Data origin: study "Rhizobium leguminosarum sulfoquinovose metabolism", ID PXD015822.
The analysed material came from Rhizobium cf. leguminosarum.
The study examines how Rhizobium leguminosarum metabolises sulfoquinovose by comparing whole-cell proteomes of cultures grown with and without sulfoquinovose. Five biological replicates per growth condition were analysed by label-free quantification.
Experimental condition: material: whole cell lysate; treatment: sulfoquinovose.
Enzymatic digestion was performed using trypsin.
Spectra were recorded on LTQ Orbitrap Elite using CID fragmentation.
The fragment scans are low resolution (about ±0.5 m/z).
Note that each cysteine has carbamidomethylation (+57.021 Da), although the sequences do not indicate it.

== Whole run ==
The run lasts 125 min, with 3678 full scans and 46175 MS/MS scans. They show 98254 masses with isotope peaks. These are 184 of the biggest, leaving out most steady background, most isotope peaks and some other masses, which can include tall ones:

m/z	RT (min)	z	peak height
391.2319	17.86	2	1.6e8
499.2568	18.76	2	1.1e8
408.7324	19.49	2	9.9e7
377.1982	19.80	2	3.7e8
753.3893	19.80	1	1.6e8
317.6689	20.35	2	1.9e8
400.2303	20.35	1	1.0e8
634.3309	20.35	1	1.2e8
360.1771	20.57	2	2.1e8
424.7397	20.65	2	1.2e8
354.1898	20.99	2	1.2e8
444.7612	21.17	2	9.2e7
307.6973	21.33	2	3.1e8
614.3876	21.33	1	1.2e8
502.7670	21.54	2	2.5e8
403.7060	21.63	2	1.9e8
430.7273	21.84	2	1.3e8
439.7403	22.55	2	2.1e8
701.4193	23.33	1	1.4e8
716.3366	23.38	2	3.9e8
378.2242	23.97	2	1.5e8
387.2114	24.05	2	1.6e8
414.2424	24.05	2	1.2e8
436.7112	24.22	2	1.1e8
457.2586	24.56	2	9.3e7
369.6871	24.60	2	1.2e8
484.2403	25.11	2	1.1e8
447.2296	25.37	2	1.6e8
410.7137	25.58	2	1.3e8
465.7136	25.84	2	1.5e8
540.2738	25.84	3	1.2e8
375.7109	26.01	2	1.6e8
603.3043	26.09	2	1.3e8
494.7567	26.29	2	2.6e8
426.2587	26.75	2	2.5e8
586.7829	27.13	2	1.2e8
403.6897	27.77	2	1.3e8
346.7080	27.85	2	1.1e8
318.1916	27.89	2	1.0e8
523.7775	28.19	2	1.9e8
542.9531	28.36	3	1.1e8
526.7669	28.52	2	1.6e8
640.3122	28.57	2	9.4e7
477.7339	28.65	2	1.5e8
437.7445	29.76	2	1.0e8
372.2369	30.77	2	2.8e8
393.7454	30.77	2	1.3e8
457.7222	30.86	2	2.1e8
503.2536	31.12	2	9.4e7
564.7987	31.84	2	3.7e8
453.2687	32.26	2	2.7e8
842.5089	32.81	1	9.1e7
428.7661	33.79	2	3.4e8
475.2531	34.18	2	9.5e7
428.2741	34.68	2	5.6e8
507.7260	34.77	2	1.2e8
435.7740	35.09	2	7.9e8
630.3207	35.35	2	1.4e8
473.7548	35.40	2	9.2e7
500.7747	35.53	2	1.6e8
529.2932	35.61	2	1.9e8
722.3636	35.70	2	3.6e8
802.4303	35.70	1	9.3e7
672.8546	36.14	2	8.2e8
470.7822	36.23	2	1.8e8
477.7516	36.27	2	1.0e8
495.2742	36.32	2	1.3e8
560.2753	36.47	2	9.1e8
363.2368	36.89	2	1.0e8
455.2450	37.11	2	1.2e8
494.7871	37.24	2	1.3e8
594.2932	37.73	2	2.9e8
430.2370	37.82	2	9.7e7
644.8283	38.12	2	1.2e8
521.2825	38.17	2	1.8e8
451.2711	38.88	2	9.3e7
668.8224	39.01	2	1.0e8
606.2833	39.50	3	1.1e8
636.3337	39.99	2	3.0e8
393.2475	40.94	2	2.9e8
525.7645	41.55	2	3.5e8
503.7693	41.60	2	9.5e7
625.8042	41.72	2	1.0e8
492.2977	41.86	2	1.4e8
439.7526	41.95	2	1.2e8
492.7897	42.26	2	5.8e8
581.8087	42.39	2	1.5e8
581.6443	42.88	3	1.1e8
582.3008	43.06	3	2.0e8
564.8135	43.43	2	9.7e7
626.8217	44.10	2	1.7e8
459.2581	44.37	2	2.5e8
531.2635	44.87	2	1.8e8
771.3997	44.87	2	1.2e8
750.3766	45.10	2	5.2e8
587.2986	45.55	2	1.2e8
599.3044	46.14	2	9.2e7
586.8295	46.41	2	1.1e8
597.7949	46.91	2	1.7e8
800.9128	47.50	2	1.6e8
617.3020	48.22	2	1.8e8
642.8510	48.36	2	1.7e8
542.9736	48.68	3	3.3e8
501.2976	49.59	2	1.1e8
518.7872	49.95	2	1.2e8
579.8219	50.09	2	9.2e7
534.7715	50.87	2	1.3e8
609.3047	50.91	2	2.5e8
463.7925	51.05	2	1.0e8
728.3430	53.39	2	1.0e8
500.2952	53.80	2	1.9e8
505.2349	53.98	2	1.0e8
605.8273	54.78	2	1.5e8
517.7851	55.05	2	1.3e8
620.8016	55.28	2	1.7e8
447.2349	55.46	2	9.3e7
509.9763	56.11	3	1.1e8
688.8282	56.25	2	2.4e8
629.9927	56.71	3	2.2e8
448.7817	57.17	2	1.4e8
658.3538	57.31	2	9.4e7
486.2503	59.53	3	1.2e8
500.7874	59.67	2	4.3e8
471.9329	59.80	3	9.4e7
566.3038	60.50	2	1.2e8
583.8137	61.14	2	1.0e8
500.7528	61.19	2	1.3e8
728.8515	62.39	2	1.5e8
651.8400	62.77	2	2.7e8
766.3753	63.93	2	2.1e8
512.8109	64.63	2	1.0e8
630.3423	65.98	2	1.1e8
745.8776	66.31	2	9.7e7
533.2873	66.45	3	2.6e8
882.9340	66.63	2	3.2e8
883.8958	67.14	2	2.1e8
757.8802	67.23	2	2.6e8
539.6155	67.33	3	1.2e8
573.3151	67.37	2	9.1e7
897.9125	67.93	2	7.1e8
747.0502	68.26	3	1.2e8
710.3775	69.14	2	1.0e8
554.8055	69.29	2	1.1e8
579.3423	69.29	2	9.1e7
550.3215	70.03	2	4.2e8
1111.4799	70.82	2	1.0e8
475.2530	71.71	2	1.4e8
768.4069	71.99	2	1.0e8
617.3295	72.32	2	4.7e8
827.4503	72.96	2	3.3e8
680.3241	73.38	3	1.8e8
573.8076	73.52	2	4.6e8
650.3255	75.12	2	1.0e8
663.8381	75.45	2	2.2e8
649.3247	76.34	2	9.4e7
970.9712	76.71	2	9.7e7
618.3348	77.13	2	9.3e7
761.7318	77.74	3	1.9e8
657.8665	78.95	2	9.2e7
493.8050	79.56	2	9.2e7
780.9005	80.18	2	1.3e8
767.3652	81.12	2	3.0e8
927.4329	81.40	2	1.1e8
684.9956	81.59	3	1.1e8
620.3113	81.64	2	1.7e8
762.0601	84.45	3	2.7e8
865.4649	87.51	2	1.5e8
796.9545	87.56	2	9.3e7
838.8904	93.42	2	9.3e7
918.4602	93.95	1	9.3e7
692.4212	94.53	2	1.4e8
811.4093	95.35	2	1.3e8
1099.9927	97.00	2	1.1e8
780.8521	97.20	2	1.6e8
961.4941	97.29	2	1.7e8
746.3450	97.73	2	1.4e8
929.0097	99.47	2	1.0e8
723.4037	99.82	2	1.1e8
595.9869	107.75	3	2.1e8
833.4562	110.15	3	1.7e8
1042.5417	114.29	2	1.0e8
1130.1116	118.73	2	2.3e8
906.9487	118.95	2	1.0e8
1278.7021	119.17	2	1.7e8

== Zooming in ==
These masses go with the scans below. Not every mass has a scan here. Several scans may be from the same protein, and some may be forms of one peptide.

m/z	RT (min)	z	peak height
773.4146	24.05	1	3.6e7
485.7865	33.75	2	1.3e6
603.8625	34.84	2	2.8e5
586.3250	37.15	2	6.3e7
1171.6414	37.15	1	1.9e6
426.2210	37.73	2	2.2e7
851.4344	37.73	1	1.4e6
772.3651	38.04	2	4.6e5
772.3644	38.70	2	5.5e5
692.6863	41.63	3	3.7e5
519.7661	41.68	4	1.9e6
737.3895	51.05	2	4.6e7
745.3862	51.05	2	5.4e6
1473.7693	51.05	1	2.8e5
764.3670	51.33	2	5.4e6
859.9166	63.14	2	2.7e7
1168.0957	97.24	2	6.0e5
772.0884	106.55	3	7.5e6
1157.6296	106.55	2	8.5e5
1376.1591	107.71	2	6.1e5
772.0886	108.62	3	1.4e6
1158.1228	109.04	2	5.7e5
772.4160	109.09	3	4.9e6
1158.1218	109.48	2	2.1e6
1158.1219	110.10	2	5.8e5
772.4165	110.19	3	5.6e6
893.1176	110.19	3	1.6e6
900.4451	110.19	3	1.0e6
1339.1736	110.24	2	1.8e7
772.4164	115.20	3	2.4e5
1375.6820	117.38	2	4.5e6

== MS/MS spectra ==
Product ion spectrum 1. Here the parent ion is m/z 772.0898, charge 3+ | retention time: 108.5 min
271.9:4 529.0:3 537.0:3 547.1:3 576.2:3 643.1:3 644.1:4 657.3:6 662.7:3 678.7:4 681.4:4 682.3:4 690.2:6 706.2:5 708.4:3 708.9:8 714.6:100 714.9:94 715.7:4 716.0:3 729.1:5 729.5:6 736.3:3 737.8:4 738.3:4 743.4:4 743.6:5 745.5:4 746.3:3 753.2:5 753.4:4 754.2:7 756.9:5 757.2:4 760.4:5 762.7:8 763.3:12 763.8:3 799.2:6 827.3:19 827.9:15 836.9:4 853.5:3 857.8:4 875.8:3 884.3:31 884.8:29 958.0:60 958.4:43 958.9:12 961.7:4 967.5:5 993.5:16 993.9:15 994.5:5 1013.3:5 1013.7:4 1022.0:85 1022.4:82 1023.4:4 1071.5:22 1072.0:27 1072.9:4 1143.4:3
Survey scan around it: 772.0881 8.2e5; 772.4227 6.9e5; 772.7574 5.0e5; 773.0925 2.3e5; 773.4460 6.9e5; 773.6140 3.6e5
Explained peaks:
| m/z | ion |
|---|---|
| 763.3 | y15++ |
| 827.3 | y17++ |
| 884.3 | y18++ |
| 958.0 | y19++ |
| 993.5 | y20++ |
| 1022.0 | y21++ |
| 1072.0 | y22++ |
| 714.9 | y22+++ |
| 708.9 | y22-H2O+++ |
Call: TAVGAFNGAFATVLAHELGAAVVK (confidence 0.90)

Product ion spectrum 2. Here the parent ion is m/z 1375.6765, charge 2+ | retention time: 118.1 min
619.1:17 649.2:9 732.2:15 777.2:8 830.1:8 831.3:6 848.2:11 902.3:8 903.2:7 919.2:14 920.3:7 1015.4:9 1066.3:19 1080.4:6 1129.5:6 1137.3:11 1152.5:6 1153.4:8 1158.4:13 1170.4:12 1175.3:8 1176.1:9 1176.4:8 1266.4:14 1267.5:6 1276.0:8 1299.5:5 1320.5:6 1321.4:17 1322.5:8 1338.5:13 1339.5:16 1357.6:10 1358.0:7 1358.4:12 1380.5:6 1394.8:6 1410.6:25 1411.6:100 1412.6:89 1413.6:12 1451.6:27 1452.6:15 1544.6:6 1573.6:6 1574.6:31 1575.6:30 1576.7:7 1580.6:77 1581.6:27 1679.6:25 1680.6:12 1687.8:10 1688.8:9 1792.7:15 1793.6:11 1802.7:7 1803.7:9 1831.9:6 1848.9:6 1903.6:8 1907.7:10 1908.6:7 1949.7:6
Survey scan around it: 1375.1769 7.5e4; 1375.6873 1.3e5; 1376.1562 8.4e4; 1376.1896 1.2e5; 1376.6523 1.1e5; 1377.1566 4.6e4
Explained peaks:
| m/z | ion |
|---|---|
| 649.2 | y6+ |
| 777.2 | y7+ |
| 848.2 | y8+ |
| 919.2 | y9+ |
| 1066.3 | y10+ |
| 1137.3 | y11+ |
| 1266.4 | y12+ |
| 1380.5 | y13+ |
| 1451.6 | y14+ |
| 1580.6 | y15+ |
| 1679.6 | y16+ |
| 1792.7 | y17+ |
| 1907.7 | y18+ |
| 1170.4 | b11+ |
| 1299.5 | b12+ |
| 1831.9 | b17+ |
| 902.3 | y9-NH3+ |
| 1152.5 | b11-H2O+ |
| 1153.4 | b11-NH3+ |
| 920.3 | y9+ iso1 |
| 1267.5 | y12+ iso1 |
| 1452.6 | y14+ iso1 |
| 1581.6 | y15+ iso1 |
| 1680.6 | y16+ iso1 |
| 1793.6 | y17+ iso1 |
| 1908.6 | y18+ iso1 |
Call: AGWSVNDLN[Deamidated]LVEANEAFAAQACAVTK (confidence 0.65) or AGWSVN[Deamidated]DLNLVEANEAFAAQACAVTK (confidence 0.25)

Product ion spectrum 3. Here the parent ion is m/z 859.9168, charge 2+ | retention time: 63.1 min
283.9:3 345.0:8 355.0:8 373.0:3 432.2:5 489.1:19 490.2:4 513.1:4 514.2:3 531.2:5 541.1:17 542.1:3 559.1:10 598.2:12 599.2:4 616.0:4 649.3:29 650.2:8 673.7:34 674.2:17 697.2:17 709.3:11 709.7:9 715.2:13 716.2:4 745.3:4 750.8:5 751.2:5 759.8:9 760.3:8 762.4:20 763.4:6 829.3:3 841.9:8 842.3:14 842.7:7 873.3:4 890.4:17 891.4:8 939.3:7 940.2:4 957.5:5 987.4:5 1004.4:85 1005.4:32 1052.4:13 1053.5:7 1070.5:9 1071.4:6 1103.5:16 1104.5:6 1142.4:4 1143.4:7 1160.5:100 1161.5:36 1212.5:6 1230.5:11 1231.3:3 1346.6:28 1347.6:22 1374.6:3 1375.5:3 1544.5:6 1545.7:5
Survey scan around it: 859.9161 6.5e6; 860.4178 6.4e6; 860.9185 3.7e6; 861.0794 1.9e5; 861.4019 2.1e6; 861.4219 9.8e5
Explained peaks:
| m/z | ion |
|---|---|
| 432.2 | y4+ |
| 489.1 | y5+ |
| 649.3 | y6+ |
| 762.4 | y7+ |
| 890.4 | y8+ |
| 1004.4 | y9+ |
| 1103.5 | y10+ |
| 1160.5 | y11+ |
| 1346.6 | y12+ |
| 673.7 | y12++ |
| 709.3 | y13++ |
| 759.8 | y14++ |
| 373.0 | b4+ |
| 559.1 | b5+ |
| 715.2 | b7+ |
| 829.3 | b8+ |
| 957.5 | b9+ |
| 1070.5 | b10+ |
| 1230.5 | b11+ |
| 1374.6 | b13+ |
| 1544.5 | b15+ |
| 745.3 | y7-NH3+ |
| 873.3 | y8-NH3+ |
| 987.4 | y9-NH3+ |
| 1143.4 | y11-NH3+ |
| 750.8 | y14-H2O++ |
| 355.0 | b4-H2O+ |
| 541.1 | b5-H2O+ |
| 598.2 | b6-H2O+ |
| 697.2 | b7-H2O+ |
| 939.3 | b9-H2O+ |
| 1052.4 | b10-H2O+ |
| 1212.5 | b11-H2O+ |
| 531.2 | a5+ |
| 345.0 | y3+ or a4+ |
| 490.2 | y5+ iso1 |
| 650.2 | y6+ iso1 |
| 716.2 | b7+ iso1 |
| 763.4 | y7+ iso1 |
| 891.4 | y8+ iso1 |
| 1005.4 | y9+ iso1 |
| 1071.4 | b10+ iso1 |
| 1104.5 | y10+ iso1 |
| 1161.5 | y11+ iso1 |
| 1231.3 | b11+ iso1 |
| 1347.6 | y12+ iso1 |
| 1375.5 | b13+ iso1 |
Call: EATAWGVNQLCGSGLR (confidence 0.99)

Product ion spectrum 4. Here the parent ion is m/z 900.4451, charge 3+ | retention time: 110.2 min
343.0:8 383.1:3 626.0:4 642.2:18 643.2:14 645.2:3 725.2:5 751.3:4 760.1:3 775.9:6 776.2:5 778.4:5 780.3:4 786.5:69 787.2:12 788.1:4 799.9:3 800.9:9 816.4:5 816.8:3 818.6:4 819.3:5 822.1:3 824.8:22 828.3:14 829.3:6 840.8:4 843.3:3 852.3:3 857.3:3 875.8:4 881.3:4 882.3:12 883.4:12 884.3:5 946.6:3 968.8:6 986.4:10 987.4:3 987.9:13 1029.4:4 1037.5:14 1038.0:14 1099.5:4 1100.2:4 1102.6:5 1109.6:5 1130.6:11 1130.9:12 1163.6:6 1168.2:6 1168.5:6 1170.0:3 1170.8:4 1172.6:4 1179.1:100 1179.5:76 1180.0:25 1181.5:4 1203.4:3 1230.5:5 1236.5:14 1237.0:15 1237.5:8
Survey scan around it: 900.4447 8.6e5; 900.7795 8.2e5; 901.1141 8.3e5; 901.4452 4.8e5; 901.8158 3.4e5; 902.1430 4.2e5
Explained peaks: none
Call: none found

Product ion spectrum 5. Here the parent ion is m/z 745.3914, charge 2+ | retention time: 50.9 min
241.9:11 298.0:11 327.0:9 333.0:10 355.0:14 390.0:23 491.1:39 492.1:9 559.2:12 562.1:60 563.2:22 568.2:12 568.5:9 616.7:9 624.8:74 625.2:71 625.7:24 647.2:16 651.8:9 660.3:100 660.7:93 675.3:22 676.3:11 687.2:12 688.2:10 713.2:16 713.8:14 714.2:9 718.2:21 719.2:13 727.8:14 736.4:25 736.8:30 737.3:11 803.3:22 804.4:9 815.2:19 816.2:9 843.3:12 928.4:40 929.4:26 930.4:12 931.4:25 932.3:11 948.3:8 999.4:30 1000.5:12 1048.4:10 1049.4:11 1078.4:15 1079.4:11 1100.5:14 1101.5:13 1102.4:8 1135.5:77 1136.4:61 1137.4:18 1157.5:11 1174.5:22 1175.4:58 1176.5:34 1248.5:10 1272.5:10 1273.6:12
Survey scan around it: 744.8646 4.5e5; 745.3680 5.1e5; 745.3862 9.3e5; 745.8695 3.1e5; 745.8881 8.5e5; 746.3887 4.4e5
Explained peaks:
| m/z | ion |
|---|---|
| 333.0 | y3+ |
| 390.0 | y4+ |
| 491.1 | y5+ |
| 562.1 | y6+ |
| 675.3 | y7+ |
| 803.3 | y8+ |
| 931.4 | y9+ |
| 1078.4 | y10+ |
| 1135.5 | y11+ |
| 568.2 | y11++ |
| 1248.5 | y12+ |
| 624.8 | y12++ |
| 660.3 | y13++ |
| 241.9 | b3+ |
| 355.0 | b4+ |
| 559.2 | b6+ |
| 687.2 | b7+ |
| 815.2 | b8+ |
| 928.4 | b9+ |
| 999.4 | b10+ |
| 1100.5 | b11+ |
| 1157.5 | b12+ |
| 1272.5 | b13+ |
| 736.4 | prec-H2O++ |
| 492.1 | y5+ iso1 |
| 563.2 | y6+ iso1 |
| 676.3 | y7+ iso1 |
| 804.4 | y8+ iso1 |
| 816.2 | b8+ iso1 |
| 929.4 | b9+ iso1 |
| 932.3 | y9+ iso1 |
| 1000.5 | b10+ iso1 |
| 1079.4 | y10+ iso1 |
| 1136.4 | y11+ iso1 |
Call: AVALGM[Oxidation]QQIATGDAK (confidence 0.90)

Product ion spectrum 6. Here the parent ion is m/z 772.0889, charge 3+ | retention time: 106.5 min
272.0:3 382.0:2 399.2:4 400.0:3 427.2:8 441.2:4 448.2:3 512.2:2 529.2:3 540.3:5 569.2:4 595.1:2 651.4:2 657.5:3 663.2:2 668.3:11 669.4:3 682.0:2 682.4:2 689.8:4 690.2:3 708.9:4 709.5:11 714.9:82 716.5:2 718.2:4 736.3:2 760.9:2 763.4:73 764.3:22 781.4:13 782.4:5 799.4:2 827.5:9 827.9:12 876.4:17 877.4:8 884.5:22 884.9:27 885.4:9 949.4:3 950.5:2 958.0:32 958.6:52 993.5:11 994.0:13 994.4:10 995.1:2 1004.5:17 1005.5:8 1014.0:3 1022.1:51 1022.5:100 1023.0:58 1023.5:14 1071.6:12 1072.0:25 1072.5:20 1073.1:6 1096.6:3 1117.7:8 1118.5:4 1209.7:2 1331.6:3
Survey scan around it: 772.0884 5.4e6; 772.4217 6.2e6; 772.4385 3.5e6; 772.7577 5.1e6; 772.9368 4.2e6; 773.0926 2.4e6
The same precursor as scan 1, but 2 min earlier. Recurring here: scan 1's y15++, y19++, y20++, y22++ and y22+++.
Explained peaks:
| m/z | ion |
|---|---|
| 657.5 | y7+ |
| 763.4 | y15++ |
| 827.9 | y17++ |
| 884.9 | y18++ |
| 958.0 | y19++ |
| 994.0 | y20++ |
| 1022.5 | y21++ |
| 1072.0 | y22++ |
| 714.9 | y22+++ |
| 272.0 | b3+ |
| 718.2 | b8+ |
| 399.2 | y4-NH3+ |
| 529.2 | b6-H2O+ |
Call: TAVGAFNGAFATVLAHELGAAVVK (confidence 0.99)

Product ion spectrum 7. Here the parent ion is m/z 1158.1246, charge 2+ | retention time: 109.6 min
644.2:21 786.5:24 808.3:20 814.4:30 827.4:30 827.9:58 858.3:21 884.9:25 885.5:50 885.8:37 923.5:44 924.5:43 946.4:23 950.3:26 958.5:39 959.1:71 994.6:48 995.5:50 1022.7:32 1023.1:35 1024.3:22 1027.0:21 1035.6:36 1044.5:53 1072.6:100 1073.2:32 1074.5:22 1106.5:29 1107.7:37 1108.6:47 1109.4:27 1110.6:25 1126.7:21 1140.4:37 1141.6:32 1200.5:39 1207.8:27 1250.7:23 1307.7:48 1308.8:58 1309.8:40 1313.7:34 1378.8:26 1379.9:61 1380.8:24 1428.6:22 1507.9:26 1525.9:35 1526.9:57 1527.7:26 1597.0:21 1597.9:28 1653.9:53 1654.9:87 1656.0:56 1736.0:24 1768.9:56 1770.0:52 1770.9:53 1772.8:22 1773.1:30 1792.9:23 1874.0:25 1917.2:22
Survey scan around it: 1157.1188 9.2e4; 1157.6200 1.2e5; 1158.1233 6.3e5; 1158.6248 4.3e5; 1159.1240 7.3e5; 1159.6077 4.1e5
Against scan 6, the neutral mass is about 0.99 Da heavier. Recurring here: scan 6's y17++, y18++, y19++ and y21++.
Explained peaks:
| m/z | ion |
|---|---|
| 786.5 | y8+ |
| 923.5 | y9+ |
| 994.6 | y10+ |
| 1307.7 | y13+ |
| 1378.8 | y14+ |
| 1525.9 | y15+ |
| 1597.0 | y16+ |
| 1653.9 | y17+ |
| 827.9 | y17++ |
| 1768.9 | y18+ |
| 884.9 | y18++ |
| 958.5 | y19++ |
| 1022.7 | y21++ |
| 1072.6 | y22++ |
| 1035.6 | b22++ |
| 1507.9 | y15-H2O+ |
| 644.2 | b7-H2O+ |
| 1107.7 | y11+ or y23++ |
| 1770.0 | y18+ iso1 |
Call: TAVGAFN[Deamidated]GAFATVLAHELGAAVVK (confidence 0.60) or something else (confidence 0.40)

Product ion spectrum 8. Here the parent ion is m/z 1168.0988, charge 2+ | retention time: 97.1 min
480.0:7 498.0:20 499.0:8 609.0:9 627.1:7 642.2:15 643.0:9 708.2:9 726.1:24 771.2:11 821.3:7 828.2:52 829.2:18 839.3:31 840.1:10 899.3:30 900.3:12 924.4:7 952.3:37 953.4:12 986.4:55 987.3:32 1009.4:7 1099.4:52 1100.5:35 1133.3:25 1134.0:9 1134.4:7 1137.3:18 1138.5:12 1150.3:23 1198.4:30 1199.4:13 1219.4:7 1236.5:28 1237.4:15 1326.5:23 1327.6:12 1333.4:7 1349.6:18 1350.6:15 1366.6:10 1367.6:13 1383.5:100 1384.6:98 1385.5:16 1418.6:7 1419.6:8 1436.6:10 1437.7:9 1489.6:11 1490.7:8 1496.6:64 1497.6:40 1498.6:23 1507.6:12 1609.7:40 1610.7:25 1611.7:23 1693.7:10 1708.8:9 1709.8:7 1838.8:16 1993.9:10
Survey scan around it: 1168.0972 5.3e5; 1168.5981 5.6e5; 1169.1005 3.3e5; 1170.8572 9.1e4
Explained peaks:
| m/z | ion |
|---|---|
| 642.2 | y6+ |
| 771.2 | y7+ |
| 828.2 | y8+ |
| 899.3 | y9+ |
| 986.4 | y10+ |
| 1099.4 | y11+ |
| 1198.4 | y12+ |
| 1326.5 | y13+ |
| 1383.5 | y14+ |
| 1496.6 | y15+ |
| 1609.7 | y16+ |
| 1708.8 | y17+ |
| 498.0 | b5+ |
| 627.1 | b6+ |
| 726.1 | b7+ |
| 839.3 | b8+ |
| 952.3 | b9+ |
| 1009.4 | b10+ |
| 1137.3 | b11+ |
| 1236.5 | b12+ |
| 1349.6 | b13+ |
| 1436.6 | b14+ |
| 1507.6 | b15+ |
| 1693.7 | b17+ |
| 1366.6 | y14-NH3+ |
| 480.0 | b5-H2O+ |
| 609.0 | b6-H2O+ |
| 708.2 | b7-H2O+ |
| 821.3 | b8-H2O+ |
| 1219.4 | b12-NH3+ |
| 1418.6 | b14-H2O+ |
| 1419.6 | b14-NH3+ |
| 1489.6 | b15-H2O+ |
| 924.4 | a9+ |
| 499.0 | b5+ iso1 |
| 829.2 | y8+ iso1 |
| 840.1 | b8+ iso1 |
| 900.3 | y9+ iso1 |
| 953.4 | b9+ iso1 |
| 987.3 | y10+ iso1 |
| 1100.5 | y11+ iso1 |
| 1138.5 | b11+ iso1 |
| 1199.4 | y12+ iso1 |
| 1237.4 | b12+ iso1 |
| 1327.6 | y13+ iso1 |
| 1350.6 | b13+ iso1 |
| 1384.6 | y14+ iso1 |
| 1437.7 | b14+ iso1 |
| 1497.6 | y15+ iso1 |
| 1610.7 | y16+ iso1 |
| 1709.8 | y17+ iso1 |
Call: PGEVDEVILGQVLSAGEGQNPAR (confidence 0.99)

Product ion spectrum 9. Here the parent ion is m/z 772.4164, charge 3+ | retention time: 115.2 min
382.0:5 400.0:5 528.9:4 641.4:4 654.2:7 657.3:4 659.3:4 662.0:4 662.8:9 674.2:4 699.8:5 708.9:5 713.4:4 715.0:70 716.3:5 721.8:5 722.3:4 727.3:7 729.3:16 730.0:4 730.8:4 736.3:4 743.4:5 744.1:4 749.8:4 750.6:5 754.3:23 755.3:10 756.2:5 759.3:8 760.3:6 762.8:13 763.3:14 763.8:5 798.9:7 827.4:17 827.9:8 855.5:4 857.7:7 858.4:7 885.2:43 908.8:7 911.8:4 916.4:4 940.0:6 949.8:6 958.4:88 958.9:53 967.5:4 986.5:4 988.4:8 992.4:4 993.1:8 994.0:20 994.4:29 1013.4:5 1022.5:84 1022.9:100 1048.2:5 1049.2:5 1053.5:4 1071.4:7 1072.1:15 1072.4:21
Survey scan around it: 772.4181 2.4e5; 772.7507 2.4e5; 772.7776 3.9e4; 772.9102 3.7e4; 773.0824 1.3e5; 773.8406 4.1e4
Relative to scan 1, this peptide measures about 0.98 Da heavier. Recurring here: that scan's y15++, y17++, y19++, y20++, y22++ and y22+++.
Explained peaks:
| m/z | ion |
|---|---|
| 657.3 | y7+ |
| 763.3 | y15++ |
| 798.9 | y16++ |
| 827.4 | y17++ |
| 885.2 | y18++ |
| 958.4 | y19++ |
| 994.0 | y20++ |
| 1022.9 | y21++ |
| 1072.4 | y22++ |
| 715.0 | y22+++ |
Call: TAVGAFN[Deamidated]GAFATVLAHELGAAVVK (confidence 0.98)

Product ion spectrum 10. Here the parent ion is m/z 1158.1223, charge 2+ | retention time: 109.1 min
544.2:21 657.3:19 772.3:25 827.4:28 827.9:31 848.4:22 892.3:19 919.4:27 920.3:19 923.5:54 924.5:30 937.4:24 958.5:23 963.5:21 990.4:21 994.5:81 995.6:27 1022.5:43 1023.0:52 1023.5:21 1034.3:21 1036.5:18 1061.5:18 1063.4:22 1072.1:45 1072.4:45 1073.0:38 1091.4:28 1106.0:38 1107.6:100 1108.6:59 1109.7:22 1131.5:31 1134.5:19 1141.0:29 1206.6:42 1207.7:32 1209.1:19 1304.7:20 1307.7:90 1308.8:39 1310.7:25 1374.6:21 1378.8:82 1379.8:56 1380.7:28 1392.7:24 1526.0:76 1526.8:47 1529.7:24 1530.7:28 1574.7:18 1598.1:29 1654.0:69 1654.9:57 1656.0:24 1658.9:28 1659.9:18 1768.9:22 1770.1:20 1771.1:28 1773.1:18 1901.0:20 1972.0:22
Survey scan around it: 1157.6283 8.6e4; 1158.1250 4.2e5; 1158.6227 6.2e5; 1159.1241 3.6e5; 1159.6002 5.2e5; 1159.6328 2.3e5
The same neutral mass as scan 9, at another charge, but 6 min earlier. The peaks in common include that scan's y7+, y19++, y21++ and y22++.
Explained peaks:
| m/z | ion |
|---|---|
| 657.3 | y7+ |
| 923.5 | y9+ |
| 994.5 | y10+ |
| 1206.6 | y12+ |
| 1307.7 | y13+ |
| 1378.8 | y14+ |
| 1526.0 | y15+ |
| 1654.0 | y17+ |
| 827.9 | y17++ |
| 1768.9 | y18+ |
| 958.5 | y19++ |
| 1023.0 | y21++ |
| 1072.1 | y22++ |
| 937.4 | b10+ |
| 1392.7 | b15+ |
| 1529.7 | b16+ |
| 1658.9 | b17+ |
| 772.3 | b9-H2O+ |
| 919.4 | b10-H2O+ |
| 990.4 | b11-H2O+ |
| 1091.4 | b12-H2O+ |
| 1304.7 | b14-NH3+ |
| 1107.6 | y11+ or y23++ |
| 920.3 | b10-H2O+ iso1 |
| 924.5 | y9+ iso1 |
| 995.6 | y10+ iso1 |
| 1207.7 | y12+ iso1 |
| 1308.8 | y13+ iso1 |
| 1379.8 | y14+ iso1 |
| 1526.8 | y15+ iso1 |
| 1530.7 | b16+ iso1 |
| 1654.9 | y17+ iso1 |
| 1659.9 | b17+ iso1 |
| 1770.1 | y18+ iso1 |
Call: TAVGAFN[Deamidated]GAFATVLAHELGAAVVK (confidence 0.90)

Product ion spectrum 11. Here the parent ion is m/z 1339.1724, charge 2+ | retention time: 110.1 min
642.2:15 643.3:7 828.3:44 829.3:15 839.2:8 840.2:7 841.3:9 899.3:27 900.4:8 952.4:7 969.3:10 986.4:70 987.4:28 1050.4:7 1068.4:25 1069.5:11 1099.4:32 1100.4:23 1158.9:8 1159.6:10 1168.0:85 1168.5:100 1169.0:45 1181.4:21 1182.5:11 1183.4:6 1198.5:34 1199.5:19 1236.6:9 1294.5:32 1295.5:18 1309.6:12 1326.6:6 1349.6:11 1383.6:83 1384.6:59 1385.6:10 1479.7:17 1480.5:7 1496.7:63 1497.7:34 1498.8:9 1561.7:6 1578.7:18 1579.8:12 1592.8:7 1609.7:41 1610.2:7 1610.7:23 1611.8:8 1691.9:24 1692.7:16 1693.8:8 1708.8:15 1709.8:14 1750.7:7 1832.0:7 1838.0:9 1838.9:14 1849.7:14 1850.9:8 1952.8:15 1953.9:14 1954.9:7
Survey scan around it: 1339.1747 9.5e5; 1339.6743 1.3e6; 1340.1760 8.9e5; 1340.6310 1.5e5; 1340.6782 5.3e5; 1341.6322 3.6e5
Compared with scan 8, this peptide measures about 342.15 Da heavier. Recurring here: scan 8's y10+, y11+, y12+, y13+, y14+, y15+, y16+ and y17+. Shifted by that mass: that scan's b6+ to 969.3 (b10+ here), b7+ to 1068.4 (b11+ here), b8+ to 1181.4 (b12+ here), b9+ to 1294.5 (b13+ here), b12+ to 1578.7 (b16+ here).
Explained peaks:
| m/z | ion |
|---|---|
| 642.2 | y6+ |
| 828.3 | y8+ |
| 899.3 | y9+ |
| 986.4 | y10+ |
| 1099.4 | y11+ |
| 1198.5 | y12+ |
| 1326.6 | y13+ |
| 1383.6 | y14+ |
| 1496.7 | y15+ |
| 1609.7 | y16+ |
| 1708.8 | y17+ |
| 1838.0 | y18+ |
| 1952.8 | y19+ |
| 1168.5 | y23++ |
| 969.3 | b10+ |
| 1068.4 | b11+ |
| 1181.4 | b12+ |
| 1294.5 | b13+ |
| 1578.7 | b16+ |
| 1849.7 | b19+ |
| 1309.6 | y13-NH3+ |
| 1592.8 | y16-NH3+ |
| 952.4 | b10-NH3+ |
| 1050.4 | b11-H2O+ |
| 1561.7 | b16-NH3+ |
| 1832.0 | b19-H2O+ |
| 1750.7 | a18+ |
| 1479.7 | b15+ or y15-NH3+ |
| 1691.9 | b17+ or y17-NH3+ |
| 643.3 | y6+ iso1 |
| 829.3 | y8+ iso1 |
| 900.4 | y9+ iso1 |
| 987.4 | y10+ iso1 |
| 1069.5 | b11+ iso1 |
| 1100.4 | y11+ iso1 |
| 1182.5 | b12+ iso1 |
| 1199.5 | y12+ iso1 |
| 1295.5 | b13+ iso1 |
| 1384.6 | y14+ iso1 |
| 1497.7 | y15+ iso1 |
| 1579.8 | b16+ iso1 |
| 1709.8 | y17+ iso1 |
| 1850.9 | b19+ iso1 |
| 1953.9 | y19+ iso1 |
Call: AGVDPGEVDEVILGQVLSAGEGQNPAR (confidence 0.99)

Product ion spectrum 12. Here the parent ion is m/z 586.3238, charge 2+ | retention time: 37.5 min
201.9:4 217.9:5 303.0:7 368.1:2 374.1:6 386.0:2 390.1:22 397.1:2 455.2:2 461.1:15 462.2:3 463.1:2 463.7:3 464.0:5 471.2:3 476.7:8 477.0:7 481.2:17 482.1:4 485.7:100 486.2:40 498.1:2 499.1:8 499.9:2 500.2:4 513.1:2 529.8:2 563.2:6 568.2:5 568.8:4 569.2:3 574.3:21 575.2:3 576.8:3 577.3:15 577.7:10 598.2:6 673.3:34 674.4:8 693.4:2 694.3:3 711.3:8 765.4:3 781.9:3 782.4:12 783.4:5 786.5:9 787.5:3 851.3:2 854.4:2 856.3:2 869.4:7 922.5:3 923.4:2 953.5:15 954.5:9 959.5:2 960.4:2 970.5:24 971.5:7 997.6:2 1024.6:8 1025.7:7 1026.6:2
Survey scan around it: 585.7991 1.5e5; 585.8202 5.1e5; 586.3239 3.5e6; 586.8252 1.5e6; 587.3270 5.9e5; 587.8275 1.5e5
Explained peaks:
| m/z | ion |
|---|---|
| 390.1 | y4+ |
| 461.1 | y5+ |
| 574.3 | y6+ |
| 673.3 | y7+ |
| 786.5 | y8+ |
| 970.5 | y10+ |
| 485.7 | y10++ |
| 386.0 | b4+ |
| 598.2 | b6+ |
| 711.3 | b7+ |
| 782.4 | b8+ |
| 869.4 | b9+ |
| 997.6 | b11+ |
| 953.5 | y10-NH3+ |
| 368.1 | b4-H2O+ |
| 481.2 | b5-H2O+ |
| 693.4 | b7-H2O+ |
| 694.3 | b7-NH3+ |
| 765.4 | b8-NH3+ |
| 851.3 | b9-H2O+ |
| 922.5 | b10-H2O+ |
| 471.2 | a5+ |
| 577.3 | prec-H2O++ |
| 462.2 | y5+ iso1 |
| 575.2 | y6+ iso1 |
| 674.4 | y7+ iso1 |
| 783.4 | b8+ iso1 |
| 787.5 | y8+ iso1 |
| 954.5 | y10-NH3+ iso1 |
| 971.5 | y10+ iso1 |
Call: SNPSIVIASAGR (confidence 0.99)

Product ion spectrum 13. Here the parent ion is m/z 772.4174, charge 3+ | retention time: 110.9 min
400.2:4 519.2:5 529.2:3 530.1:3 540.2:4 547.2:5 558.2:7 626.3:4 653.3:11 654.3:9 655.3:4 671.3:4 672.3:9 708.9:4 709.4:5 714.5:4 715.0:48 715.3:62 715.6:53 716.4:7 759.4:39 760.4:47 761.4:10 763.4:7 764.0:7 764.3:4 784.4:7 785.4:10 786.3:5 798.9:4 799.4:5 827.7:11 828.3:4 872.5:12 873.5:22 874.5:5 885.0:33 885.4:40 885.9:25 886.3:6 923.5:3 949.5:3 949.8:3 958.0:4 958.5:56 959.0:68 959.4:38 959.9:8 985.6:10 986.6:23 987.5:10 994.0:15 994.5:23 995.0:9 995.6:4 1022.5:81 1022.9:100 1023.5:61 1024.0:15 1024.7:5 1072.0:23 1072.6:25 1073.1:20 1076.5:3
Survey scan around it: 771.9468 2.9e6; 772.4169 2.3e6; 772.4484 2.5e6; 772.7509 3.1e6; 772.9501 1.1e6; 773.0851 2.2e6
Same neutral mass as scan 10, in a different charge state, but 2 min later. The peaks in common include scan 10's y9+, y10+, y17++, y19++ and y21++.
Explained peaks:
| m/z | ion |
|---|---|
| 923.5 | y9+ |
| 994.5 | y10+ |
| 763.4 | y15++ |
| 798.9 | y16++ |
| 827.7 | y17++ |
| 885.4 | y18++ |
| 959.0 | y19++ |
| 994.0 | y20++ |
| 1022.9 | y21++ |
| 1072.6 | y22++ |
| 715.3 | y22+++ |
| 400.2 | b5+ |
| 547.2 | b6+ |
Call: TAVGAFN[Deamidated]GAFATVLAHELGAAVVK (confidence 0.85) or something else (confidence 0.15)

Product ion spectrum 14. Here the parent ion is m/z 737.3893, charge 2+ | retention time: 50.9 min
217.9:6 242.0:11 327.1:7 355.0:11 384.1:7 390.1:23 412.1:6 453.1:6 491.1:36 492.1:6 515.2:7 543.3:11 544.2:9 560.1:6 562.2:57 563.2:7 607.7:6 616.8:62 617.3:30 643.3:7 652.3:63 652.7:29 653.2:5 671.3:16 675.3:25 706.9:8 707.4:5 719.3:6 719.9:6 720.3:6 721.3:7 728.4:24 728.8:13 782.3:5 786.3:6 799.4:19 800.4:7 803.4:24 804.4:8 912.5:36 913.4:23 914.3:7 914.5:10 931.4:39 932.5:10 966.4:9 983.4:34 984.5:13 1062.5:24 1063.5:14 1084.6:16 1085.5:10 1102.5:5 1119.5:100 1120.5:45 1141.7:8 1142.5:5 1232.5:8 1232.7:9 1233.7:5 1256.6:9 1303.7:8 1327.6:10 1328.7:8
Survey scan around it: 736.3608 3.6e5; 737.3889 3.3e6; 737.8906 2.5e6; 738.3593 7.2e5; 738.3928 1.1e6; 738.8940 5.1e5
Against scan 5, the neutral mass is about 16.00 Da lighter. Recurring here: scan 5's b3+, b4+, y4+, y5+, y6+, y7+, y8+ and y9+. Shifted by that mass: scan 5's b6+ to 543.3, b7+ to 671.3, b8+ to 799.4, b9+ to 912.5, b10+ to 983.4.
Explained peaks:
| m/z | ion |
|---|---|
| 390.1 | y4+ |
| 491.1 | y5+ |
| 562.2 | y6+ |
| 675.3 | y7+ |
| 803.4 | y8+ |
| 931.4 | y9+ |
| 1062.5 | y10+ |
| 1119.5 | y11+ |
| 560.1 | y11++ |
| 1232.7 | y12+ |
| 616.8 | y12++ |
| 1303.7 | y13+ |
| 652.3 | y13++ |
| 242.0 | b3+ |
| 355.0 | b4+ |
| 412.1 | b5+ |
| 543.3 | b6+ |
| 671.3 | b7+ |
| 799.4 | b8+ |
| 912.5 | b9+ |
| 983.4 | b10+ |
| 1084.6 | b11+ |
| 1256.6 | b13+ |
| 1327.6 | b14+ |
| 786.3 | y8-NH3+ |
| 1102.5 | y11-NH3+ |
| 607.7 | y12-H2O++ |
| 782.3 | b8-NH3+ |
| 966.4 | b10-NH3+ |
| 327.1 | a4+ |
| 384.1 | a5+ |
| 515.2 | a6+ |
| 728.4 | prec-H2O++ |
| 492.1 | y5+ iso1 |
| 563.2 | y6+ iso1 |
| 800.4 | b8+ iso1 |
| 804.4 | y8+ iso1 |
| 932.5 | y9+ iso1 |
| 984.5 | b10+ iso1 |
| 1063.5 | y10+ iso1 |
| 1085.5 | b11+ iso1 |
| 1120.5 | y11+ iso1 |
| 1233.7 | y12+ iso1 |
| 1328.7 | b14+ iso1 |
Call: AVALGMQQIATGDAK (confidence 0.99)

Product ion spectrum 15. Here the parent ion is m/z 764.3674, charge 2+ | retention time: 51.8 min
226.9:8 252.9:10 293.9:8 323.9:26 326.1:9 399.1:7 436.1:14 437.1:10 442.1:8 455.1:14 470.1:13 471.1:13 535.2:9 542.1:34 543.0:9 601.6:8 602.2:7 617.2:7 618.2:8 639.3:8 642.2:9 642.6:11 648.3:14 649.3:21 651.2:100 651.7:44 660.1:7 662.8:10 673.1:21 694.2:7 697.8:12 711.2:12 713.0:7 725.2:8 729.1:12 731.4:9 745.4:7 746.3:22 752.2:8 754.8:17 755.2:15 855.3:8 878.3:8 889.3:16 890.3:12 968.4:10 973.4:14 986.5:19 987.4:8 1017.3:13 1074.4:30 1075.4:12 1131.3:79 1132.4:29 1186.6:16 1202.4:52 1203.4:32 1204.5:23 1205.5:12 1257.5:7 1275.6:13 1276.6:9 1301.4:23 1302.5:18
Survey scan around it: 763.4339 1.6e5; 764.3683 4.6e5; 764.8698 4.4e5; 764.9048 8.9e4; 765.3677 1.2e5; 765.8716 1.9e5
Explained peaks:
| m/z | ion |
|---|---|
| 323.9 | y3+ |
| 455.1 | y4+ |
| 542.1 | y5+ |
| 673.1 | y6+ |
| 889.3 | y8+ |
| 1017.3 | y9+ |
| 1074.4 | y10+ |
| 1131.3 | y11+ |
| 1202.4 | y12+ |
| 601.6 | y12++ |
| 1301.4 | y13+ |
| 651.2 | y13++ |
| 326.1 | b3+ |
| 639.3 | b7+ |
| 855.3 | b9+ |
| 986.5 | b10+ |
| 1275.6 | b13+ |
| 968.4 | b10-H2O+ |
| 1257.5 | b13-H2O+ |
| 436.1 | y8-H2O++ or b5-H2O+ |
| 755.2 | prec-H2O++ |
| 543.0 | y5+ iso1 |
| 987.4 | b10+ iso1 |
| 1075.4 | y10+ iso1 |
| 1132.4 | y11+ iso1 |
| 1203.4 | y12+ iso1 |
| 1276.6 | b13+ iso1 |
| 1302.5 | y13+ iso1 |
Call: IIVAGGQESMSMAPH (confidence 0.99)

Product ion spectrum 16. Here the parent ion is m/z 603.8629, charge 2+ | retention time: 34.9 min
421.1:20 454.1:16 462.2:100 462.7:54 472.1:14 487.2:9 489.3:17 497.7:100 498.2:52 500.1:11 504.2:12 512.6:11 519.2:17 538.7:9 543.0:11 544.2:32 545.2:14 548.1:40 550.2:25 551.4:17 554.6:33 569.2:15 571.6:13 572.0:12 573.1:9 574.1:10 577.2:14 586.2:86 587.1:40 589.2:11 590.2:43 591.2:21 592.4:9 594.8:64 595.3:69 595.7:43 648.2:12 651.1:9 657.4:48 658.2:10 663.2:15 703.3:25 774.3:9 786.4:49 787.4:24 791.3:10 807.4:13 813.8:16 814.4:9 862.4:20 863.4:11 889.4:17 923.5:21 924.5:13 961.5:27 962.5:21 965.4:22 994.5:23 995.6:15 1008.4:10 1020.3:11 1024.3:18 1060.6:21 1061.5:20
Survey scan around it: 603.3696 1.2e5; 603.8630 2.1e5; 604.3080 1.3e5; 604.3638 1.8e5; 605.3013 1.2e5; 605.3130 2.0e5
Compared with scan 10, this peptide measures about 1108.52 Da lighter. Shared peaks include scan 10's y7+, y9+ and y10+. Moved by the same mass: scan 10's b16+ to 421.1 (b4+ here), b17+ to 550.2 (b5+ here).
Explained peaks:
| m/z | ion |
|---|---|
| 487.2 | y5+ |
| 544.2 | y6+ |
| 657.4 | y7+ |
| 786.4 | y8+ |
| 923.5 | y9+ |
| 462.2 | y9++ |
| 994.5 | y10+ |
| 497.7 | y10++ |
| 554.6 | y11++ |
| 421.1 | b4+ |
| 550.2 | b5+ |
| 791.3 | b8+ |
| 862.4 | b9+ |
| 961.5 | b10+ |
| 1060.6 | b11+ |
| 595.3 | prec-H2O++ |
| 545.2 | y6+ iso1 |
| 658.2 | y7+ iso1 |
| 787.4 | y8+ iso1 |
| 863.4 | b9+ iso1 |
| 924.5 | y9+ iso1 |
| 995.6 | y10+ iso1 |
Call: VLAHELGAAVVK (confidence 0.99)

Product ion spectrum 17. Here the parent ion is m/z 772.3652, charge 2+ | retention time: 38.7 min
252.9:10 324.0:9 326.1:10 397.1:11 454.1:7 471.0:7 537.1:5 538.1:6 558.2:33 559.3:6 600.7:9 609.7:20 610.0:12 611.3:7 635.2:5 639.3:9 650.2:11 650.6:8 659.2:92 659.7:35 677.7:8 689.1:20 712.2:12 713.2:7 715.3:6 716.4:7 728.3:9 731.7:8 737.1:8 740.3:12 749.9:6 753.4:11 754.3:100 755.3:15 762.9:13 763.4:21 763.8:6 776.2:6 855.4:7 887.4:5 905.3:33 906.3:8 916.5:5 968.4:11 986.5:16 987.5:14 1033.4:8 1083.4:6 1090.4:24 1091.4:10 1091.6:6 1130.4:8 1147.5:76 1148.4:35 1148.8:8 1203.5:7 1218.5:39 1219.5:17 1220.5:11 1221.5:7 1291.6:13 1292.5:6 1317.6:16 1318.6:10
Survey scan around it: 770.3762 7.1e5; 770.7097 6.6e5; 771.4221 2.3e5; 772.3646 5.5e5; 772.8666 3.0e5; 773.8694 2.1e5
Relative to scan 15, the neutral mass is about 16.00 Da heavier. Recurring here: that scan's b3+, b7+, b9+, b10+ and y3+. Moved by the same mass: scan 15's b13+ to 1291.6, y4+ to 471.0, y5+ to 558.2, y6+ to 689.1, y8+ to 905.3.
Explained peaks:
| m/z | ion |
|---|---|
| 324.0 | y3+ |
| 471.0 | y4+ |
| 558.2 | y5+ |
| 689.1 | y6+ |
| 776.2 | y7+ |
| 905.3 | y8+ |
| 1033.4 | y9+ |
| 1090.4 | y10+ |
| 1147.5 | y11+ |
| 1218.5 | y12+ |
| 609.7 | y12++ |
| 1317.6 | y13+ |
| 659.2 | y13++ |
| 326.1 | b3+ |
| 397.1 | b4+ |
| 639.3 | b7+ |
| 855.4 | b9+ |
| 986.5 | b10+ |
| 1291.6 | b13+ |
| 887.4 | y8-H2O+ |
| 1130.4 | y11-NH3+ |
| 600.7 | y12-H2O++ |
| 968.4 | b10-H2O+ |
| 1203.5 | b12-NH3+ |
| 763.4 | prec-H2O++ |
| 559.3 | y5+ iso1 |
| 906.3 | y8+ iso1 |
| 1091.4 | y10+ iso1 |
| 1148.4 | y11+ iso1 |
| 1219.5 | y12+ iso1 |
| 1292.5 | b13+ iso1 |
| 1318.6 | y13+ iso1 |
Call: IIVAGGQESMSM[Oxidation]APH (confidence 0.99)

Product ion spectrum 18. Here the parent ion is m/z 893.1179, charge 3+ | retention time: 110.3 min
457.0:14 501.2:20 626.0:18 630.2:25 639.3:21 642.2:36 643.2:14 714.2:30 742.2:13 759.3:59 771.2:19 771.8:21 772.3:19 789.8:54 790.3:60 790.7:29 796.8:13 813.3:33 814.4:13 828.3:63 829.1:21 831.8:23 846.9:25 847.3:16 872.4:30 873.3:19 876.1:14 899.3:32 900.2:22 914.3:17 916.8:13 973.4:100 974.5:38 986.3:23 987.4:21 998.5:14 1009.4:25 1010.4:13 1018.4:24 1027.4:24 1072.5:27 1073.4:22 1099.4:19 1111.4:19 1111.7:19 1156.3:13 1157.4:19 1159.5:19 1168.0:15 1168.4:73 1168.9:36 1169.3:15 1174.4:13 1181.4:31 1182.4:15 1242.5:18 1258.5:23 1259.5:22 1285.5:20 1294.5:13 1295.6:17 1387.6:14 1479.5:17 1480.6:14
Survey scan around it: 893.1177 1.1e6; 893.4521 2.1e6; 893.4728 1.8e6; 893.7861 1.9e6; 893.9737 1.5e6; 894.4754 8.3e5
The same neutral mass as scan 11, at another charge and at about the same time. Recurring here: scan 11's b12+, b13+, y6+, y8+, y9+, y10+ and y11+.
Explained peaks:
| m/z | ion |
|---|---|
| 457.0 | y4+ |
| 642.2 | y6+ |
| 771.2 | y7+ |
| 828.3 | y8+ |
| 899.3 | y9+ |
| 986.3 | y10+ |
| 1099.4 | y11+ |
| 626.0 | b7+ |
| 1181.4 | b12+ |
| 1294.5 | b13+ |
| 790.3 | b16++ |
| 1018.4 | b21++ |
| 1009.4 | b21-H2O++ |
| 1168.0 | y23++ or b24++ |
| 643.2 | y6+ iso1 |
| 829.1 | y8+ iso1 |
| 900.2 | y9+ iso1 |
| 1182.4 | b12+ iso1 |
Call: AGVDPGEVDEVILGQVLSAGEGQNPAR (confidence 0.90)

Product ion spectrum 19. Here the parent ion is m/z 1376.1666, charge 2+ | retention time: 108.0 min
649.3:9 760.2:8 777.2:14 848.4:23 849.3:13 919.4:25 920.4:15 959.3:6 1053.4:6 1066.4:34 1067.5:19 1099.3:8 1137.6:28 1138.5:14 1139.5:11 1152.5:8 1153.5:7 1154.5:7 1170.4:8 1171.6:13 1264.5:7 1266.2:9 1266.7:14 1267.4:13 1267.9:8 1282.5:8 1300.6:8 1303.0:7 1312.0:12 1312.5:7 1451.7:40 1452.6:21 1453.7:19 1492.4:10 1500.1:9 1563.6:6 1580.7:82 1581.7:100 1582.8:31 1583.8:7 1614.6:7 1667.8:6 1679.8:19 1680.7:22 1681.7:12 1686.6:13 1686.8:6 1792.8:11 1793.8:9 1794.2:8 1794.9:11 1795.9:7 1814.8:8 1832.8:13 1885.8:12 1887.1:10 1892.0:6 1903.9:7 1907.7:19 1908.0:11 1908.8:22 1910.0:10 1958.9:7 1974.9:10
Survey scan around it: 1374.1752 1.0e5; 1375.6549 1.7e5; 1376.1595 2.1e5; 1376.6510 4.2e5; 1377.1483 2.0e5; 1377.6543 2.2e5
Explained peaks:
| m/z | ion |
|---|---|
| 649.3 | y6+ |
| 848.4 | y8+ |
| 919.4 | y9+ |
| 1066.4 | y10+ |
| 1137.6 | y11+ |
| 1266.7 | y12+ |
| 1451.7 | y14+ |
| 1580.7 | y15+ |
| 1679.8 | y16+ |
| 1792.8 | y17+ |
| 1908.0 | y18+ |
| 1170.4 | b11+ |
| 760.2 | y7-NH3+ |
| 1563.6 | y15-NH3+ |
| 1053.4 | b10-H2O+ |
| 1152.5 | b11-H2O+ |
| 1282.5 | b12-NH3+ |
| 1667.8 | b16-NH3+ |
| 1814.8 | b17-NH3+ |
| 1885.8 | b18-NH3+ |
| 849.3 | y8+ iso1 |
| 920.4 | y9+ iso1 |
| 1067.5 | y10+ iso1 |
| 1138.5 | y11+ iso1 |
| 1452.6 | y14+ iso1 |
| 1581.7 | y15+ iso1 |
| 1680.7 | y16+ iso1 |
| 1793.8 | y17+ iso1 |
Call: AGWSVNDLDLVEANEAFAAQACAVTK via the M+1 peak (confidence 0.60) or AGWSVNDLN[Deamidated]LVEANEAFAAQACAVTK via the M+1 peak (confidence 0.25) or AGWSVN[Deamidated]DLNLVEANEAFAAQACAVTK via the M+1 peak (confidence 0.05)

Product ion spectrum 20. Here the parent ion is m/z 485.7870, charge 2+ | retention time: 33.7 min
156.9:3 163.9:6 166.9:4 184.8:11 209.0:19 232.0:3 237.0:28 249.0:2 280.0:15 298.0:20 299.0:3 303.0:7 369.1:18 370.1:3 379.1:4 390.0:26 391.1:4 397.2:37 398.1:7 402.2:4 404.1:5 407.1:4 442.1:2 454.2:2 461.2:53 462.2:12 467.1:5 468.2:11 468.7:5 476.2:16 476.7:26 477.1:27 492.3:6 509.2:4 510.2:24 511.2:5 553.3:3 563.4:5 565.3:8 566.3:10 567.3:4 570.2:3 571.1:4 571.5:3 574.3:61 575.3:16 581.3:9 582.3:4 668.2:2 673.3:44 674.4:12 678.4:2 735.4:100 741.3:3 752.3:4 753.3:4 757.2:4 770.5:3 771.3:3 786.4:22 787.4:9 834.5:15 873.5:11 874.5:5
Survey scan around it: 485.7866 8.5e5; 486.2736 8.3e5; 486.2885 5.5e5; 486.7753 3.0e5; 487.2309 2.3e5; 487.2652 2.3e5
Compared with scan 12, this peptide measures about 201.07 Da lighter. Recurring here: scan 12's y4+, y5+, y6+, y7+ and y8+. Shifted by that mass: that scan's b6+ to 397.2 (b4+ here), b7+ to 510.2 (b5+ here), b8+ to 581.3 (b6+ here), b9+ to 668.2 (b7+ here).
Explained peaks:
| m/z | ion |
|---|---|
| 232.0 | y2+ |
| 303.0 | y3+ |
| 390.0 | y4+ |
| 461.2 | y5+ |
| 574.3 | y6+ |
| 673.3 | y7+ |
| 786.4 | y8+ |
| 873.5 | y9+ |
| 298.0 | b3+ |
| 397.2 | b4+ |
| 510.2 | b5+ |
| 581.3 | b6+ |
| 668.2 | b7+ |
| 280.0 | b3-H2O+ |
| 379.1 | b4-H2O+ |
| 492.3 | b5-H2O+ |
| 563.4 | b6-H2O+ |
| 369.1 | a4+ |
| 476.7 | prec-H2O++ |
| 391.1 | y4+ iso1 |
| 398.1 | b4+ iso1 |
| 462.2 | y5+ iso1 |
| 511.2 | b5+ iso1 |
| 575.3 | y6+ iso1 |
| 582.3 | b6+ iso1 |
| 674.4 | y7+ iso1 |
| 787.4 | y8+ iso1 |
| 874.5 | y9+ iso1 |
Call: PSIVIASAGR (confidence 0.99)

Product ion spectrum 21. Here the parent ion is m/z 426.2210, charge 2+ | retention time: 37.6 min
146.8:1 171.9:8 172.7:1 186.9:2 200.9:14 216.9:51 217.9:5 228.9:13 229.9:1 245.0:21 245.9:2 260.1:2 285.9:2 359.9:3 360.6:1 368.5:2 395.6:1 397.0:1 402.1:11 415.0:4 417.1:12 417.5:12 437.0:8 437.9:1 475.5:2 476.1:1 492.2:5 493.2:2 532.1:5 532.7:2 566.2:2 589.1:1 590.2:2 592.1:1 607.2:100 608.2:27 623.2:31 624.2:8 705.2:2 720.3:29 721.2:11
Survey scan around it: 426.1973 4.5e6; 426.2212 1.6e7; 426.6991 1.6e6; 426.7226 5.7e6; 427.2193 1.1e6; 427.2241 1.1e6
Explained peaks:
| m/z | ion |
|---|---|
| 260.1 | y2+ |
| 492.2 | y4+ |
| 607.2 | y5+ |
| 720.3 | y6+ |
| 245.0 | b2+ |
| 359.9 | b3+ |
| 592.1 | b5+ |
| 705.2 | b6+ |
| 590.2 | y5-NH3+ |
| 216.9 | a2+ |
| 417.1 | prec-H2O++ |
| 608.2 | y5+ iso1 |
| 721.2 | y6+ iso1 |
Call: MIDTMIK (confidence 0.95)

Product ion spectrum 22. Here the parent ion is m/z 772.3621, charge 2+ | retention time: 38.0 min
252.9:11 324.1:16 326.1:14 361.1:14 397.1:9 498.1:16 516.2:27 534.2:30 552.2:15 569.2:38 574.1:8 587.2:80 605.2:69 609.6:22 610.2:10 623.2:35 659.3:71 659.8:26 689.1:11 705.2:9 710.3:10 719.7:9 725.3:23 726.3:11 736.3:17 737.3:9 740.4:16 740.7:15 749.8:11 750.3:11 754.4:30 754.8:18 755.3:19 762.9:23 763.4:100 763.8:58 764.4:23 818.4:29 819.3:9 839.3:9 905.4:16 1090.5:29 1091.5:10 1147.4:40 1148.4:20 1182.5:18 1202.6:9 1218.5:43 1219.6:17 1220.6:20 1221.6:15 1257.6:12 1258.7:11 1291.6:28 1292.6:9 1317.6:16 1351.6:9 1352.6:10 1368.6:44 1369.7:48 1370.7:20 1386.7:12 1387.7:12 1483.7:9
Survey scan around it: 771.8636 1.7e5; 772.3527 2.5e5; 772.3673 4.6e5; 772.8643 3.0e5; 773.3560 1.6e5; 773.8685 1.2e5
The same precursor as scan 17. A modification may sit on another residue here, which would move the fragments between the two sites. Shared peaks include scan 17's b13+, y3+, y8+, y10+, y11+, y12+, y13+ and y13++.
Explained peaks:
| m/z | ion |
|---|---|
| 324.1 | y3+ |
| 905.4 | y8+ |
| 1090.5 | y10+ |
| 1147.4 | y11+ |
| 574.1 | y11++ |
| 1218.5 | y12+ |
| 1317.6 | y13+ |
| 659.3 | y13++ |
| 1220.6 | b12+ |
| 1291.6 | b13+ |
| 1202.6 | b12-H2O+ |
| 740.4 | a8+ |
| 763.4 | prec-H2O++ |
| 1091.5 | y10+ iso1 |
| 1148.4 | y11+ iso1 |
| 1219.6 | y12+ iso1 |
| 1221.6 | b12+ iso1 |
| 1292.6 | b13+ iso1 |
Call: IIVAGGQESM[Oxidation]SMAPH (confidence 0.85) or IIVAGGQESMSM[Oxidation]APH (confidence 0.15)

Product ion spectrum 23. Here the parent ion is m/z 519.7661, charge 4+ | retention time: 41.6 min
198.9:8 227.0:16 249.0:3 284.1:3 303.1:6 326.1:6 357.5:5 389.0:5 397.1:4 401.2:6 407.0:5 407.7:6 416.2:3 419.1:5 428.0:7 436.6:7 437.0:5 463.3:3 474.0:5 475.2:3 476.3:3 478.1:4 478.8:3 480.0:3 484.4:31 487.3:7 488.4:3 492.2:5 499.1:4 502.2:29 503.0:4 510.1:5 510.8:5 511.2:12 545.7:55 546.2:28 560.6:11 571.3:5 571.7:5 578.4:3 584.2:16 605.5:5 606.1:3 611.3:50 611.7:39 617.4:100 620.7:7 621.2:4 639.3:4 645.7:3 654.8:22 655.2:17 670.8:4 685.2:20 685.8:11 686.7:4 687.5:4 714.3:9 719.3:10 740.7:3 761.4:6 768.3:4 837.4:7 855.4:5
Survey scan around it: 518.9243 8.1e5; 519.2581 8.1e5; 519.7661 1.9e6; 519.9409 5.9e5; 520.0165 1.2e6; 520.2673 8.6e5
Explained peaks:
| m/z | ion |
|---|---|
| 502.2 | y9++ |
| 545.7 | y10++ |
| 611.3 | y11++ |
| 654.8 | y12++ |
| 719.3 | y13++ |
| 560.6 | y16+++ |
| 584.2 | y17+++ |
| 617.4 | y18+++ |
| 227.0 | b2+ |
| 511.2 | b6+ |
| 639.3 | b7+ |
| 768.3 | b8+ |
Call: IIVAGGQESMSMAPHAAHLR (confidence 0.99)

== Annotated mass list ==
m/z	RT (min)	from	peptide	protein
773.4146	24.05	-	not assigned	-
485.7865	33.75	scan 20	PSIVIASAGR	Beta-ketothiolase (A0A7Y2W482)
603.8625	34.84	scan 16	VLAHELGAAVVK	Beta-ketothiolase (A0A7Y2W482)
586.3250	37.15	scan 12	SNPSIVIASAGR	Beta-ketothiolase (A0A7Y2W482)
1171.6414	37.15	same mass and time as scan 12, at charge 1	SNPSIVIASAGR	Beta-ketothiolase (A0A7Y2W482)
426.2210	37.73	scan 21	MIDTMIK	Beta-ketothiolase (A0A7Y2W482)
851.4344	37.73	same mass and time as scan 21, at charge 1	MIDTMIK	Beta-ketothiolase (A0A7Y2W482)
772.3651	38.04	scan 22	IIVAGGQESM[Oxidation]SMAPH (site uncertain)	Beta-ketothiolase (A0A7Y2W482)
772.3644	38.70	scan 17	IIVAGGQESMSM[Oxidation]APH	Beta-ketothiolase (A0A7Y2W482)
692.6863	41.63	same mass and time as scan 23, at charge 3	IIVAGGQESMSMAPHAAHLR	Beta-ketothiolase (A0A7Y2W482)
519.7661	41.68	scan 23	IIVAGGQESMSMAPHAAHLR	Beta-ketothiolase (A0A7Y2W482)
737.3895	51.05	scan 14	AVALGMQQIATGDAK	Beta-ketothiolase (A0A7Y2W482)
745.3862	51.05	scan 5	AVALGM[Oxidation]QQIATGDAK	Beta-ketothiolase (A0A7Y2W482)
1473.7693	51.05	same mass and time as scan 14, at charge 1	AVALGMQQIATGDAK	Beta-ketothiolase (A0A7Y2W482)
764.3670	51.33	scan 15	IIVAGGQESMSMAPH	Beta-ketothiolase (A0A7Y2W482)
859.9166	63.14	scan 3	EATAWGVNQLCGSGLR	Beta-ketothiolase (A0A7Y2W482)
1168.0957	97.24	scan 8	PGEVDEVILGQVLSAGEGQNPAR	Beta-ketothiolase (A0A7Y2W482)
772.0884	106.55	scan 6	TAVGAFNGAFATVLAHELGAAVVK	Beta-ketothiolase (A0A7Y2W482)
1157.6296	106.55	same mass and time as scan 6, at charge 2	TAVGAFNGAFATVLAHELGAAVVK	Beta-ketothiolase (A0A7Y2W482)
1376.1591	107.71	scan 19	AGWSVNDLDLVEANEAFAAQACAVTK via the M+1 peak (uncertain)	Beta-ketothiolase (A0A7Y2W482), if the peptide is right
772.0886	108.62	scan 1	TAVGAFNGAFATVLAHELGAAVVK	Beta-ketothiolase (A0A7Y2W482)
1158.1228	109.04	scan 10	TAVGAFN[Deamidated]GAFATVLAHELGAAVVK	Beta-ketothiolase (A0A7Y2W482)
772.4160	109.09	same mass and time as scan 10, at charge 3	TAVGAFN[Deamidated]GAFATVLAHELGAAVVK	Beta-ketothiolase (A0A7Y2W482)
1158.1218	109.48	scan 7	TAVGAFN[Deamidated]GAFATVLAHELGAAVVK (uncertain)	Beta-ketothiolase (A0A7Y2W482), if the peptide is right
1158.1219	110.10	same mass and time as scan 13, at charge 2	TAVGAFN[Deamidated]GAFATVLAHELGAAVVK	Beta-ketothiolase (A0A7Y2W482)
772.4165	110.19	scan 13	TAVGAFN[Deamidated]GAFATVLAHELGAAVVK	Beta-ketothiolase (A0A7Y2W482)
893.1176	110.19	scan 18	AGVDPGEVDEVILGQVLSAGEGQNPAR	Beta-ketothiolase (A0A7Y2W482)
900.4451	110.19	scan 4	not assigned	-
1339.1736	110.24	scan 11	AGVDPGEVDEVILGQVLSAGEGQNPAR	Beta-ketothiolase (A0A7Y2W482)
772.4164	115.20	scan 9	TAVGAFN[Deamidated]GAFATVLAHELGAAVVK	Beta-ketothiolase (A0A7Y2W482)
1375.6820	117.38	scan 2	AGWSVNDLN[Deamidated]LVEANEAFAAQACAVTK (uncertain)	a variant or close relative of Beta-ketothiolase (A0A7Y2W482)

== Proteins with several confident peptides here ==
- Scans 1, 2, 3, 5, 6, 8, 9, 10, 11, 12, 13, 14, 15, 16, 17, 18, 20, 21, 22 and 23: 12 peptides of Beta-ketothiolase (HLI17_05710, A0A7Y2W482, Rhizobium laguerreae) or of its close relatives. Scans 7 and 19 may belong here too.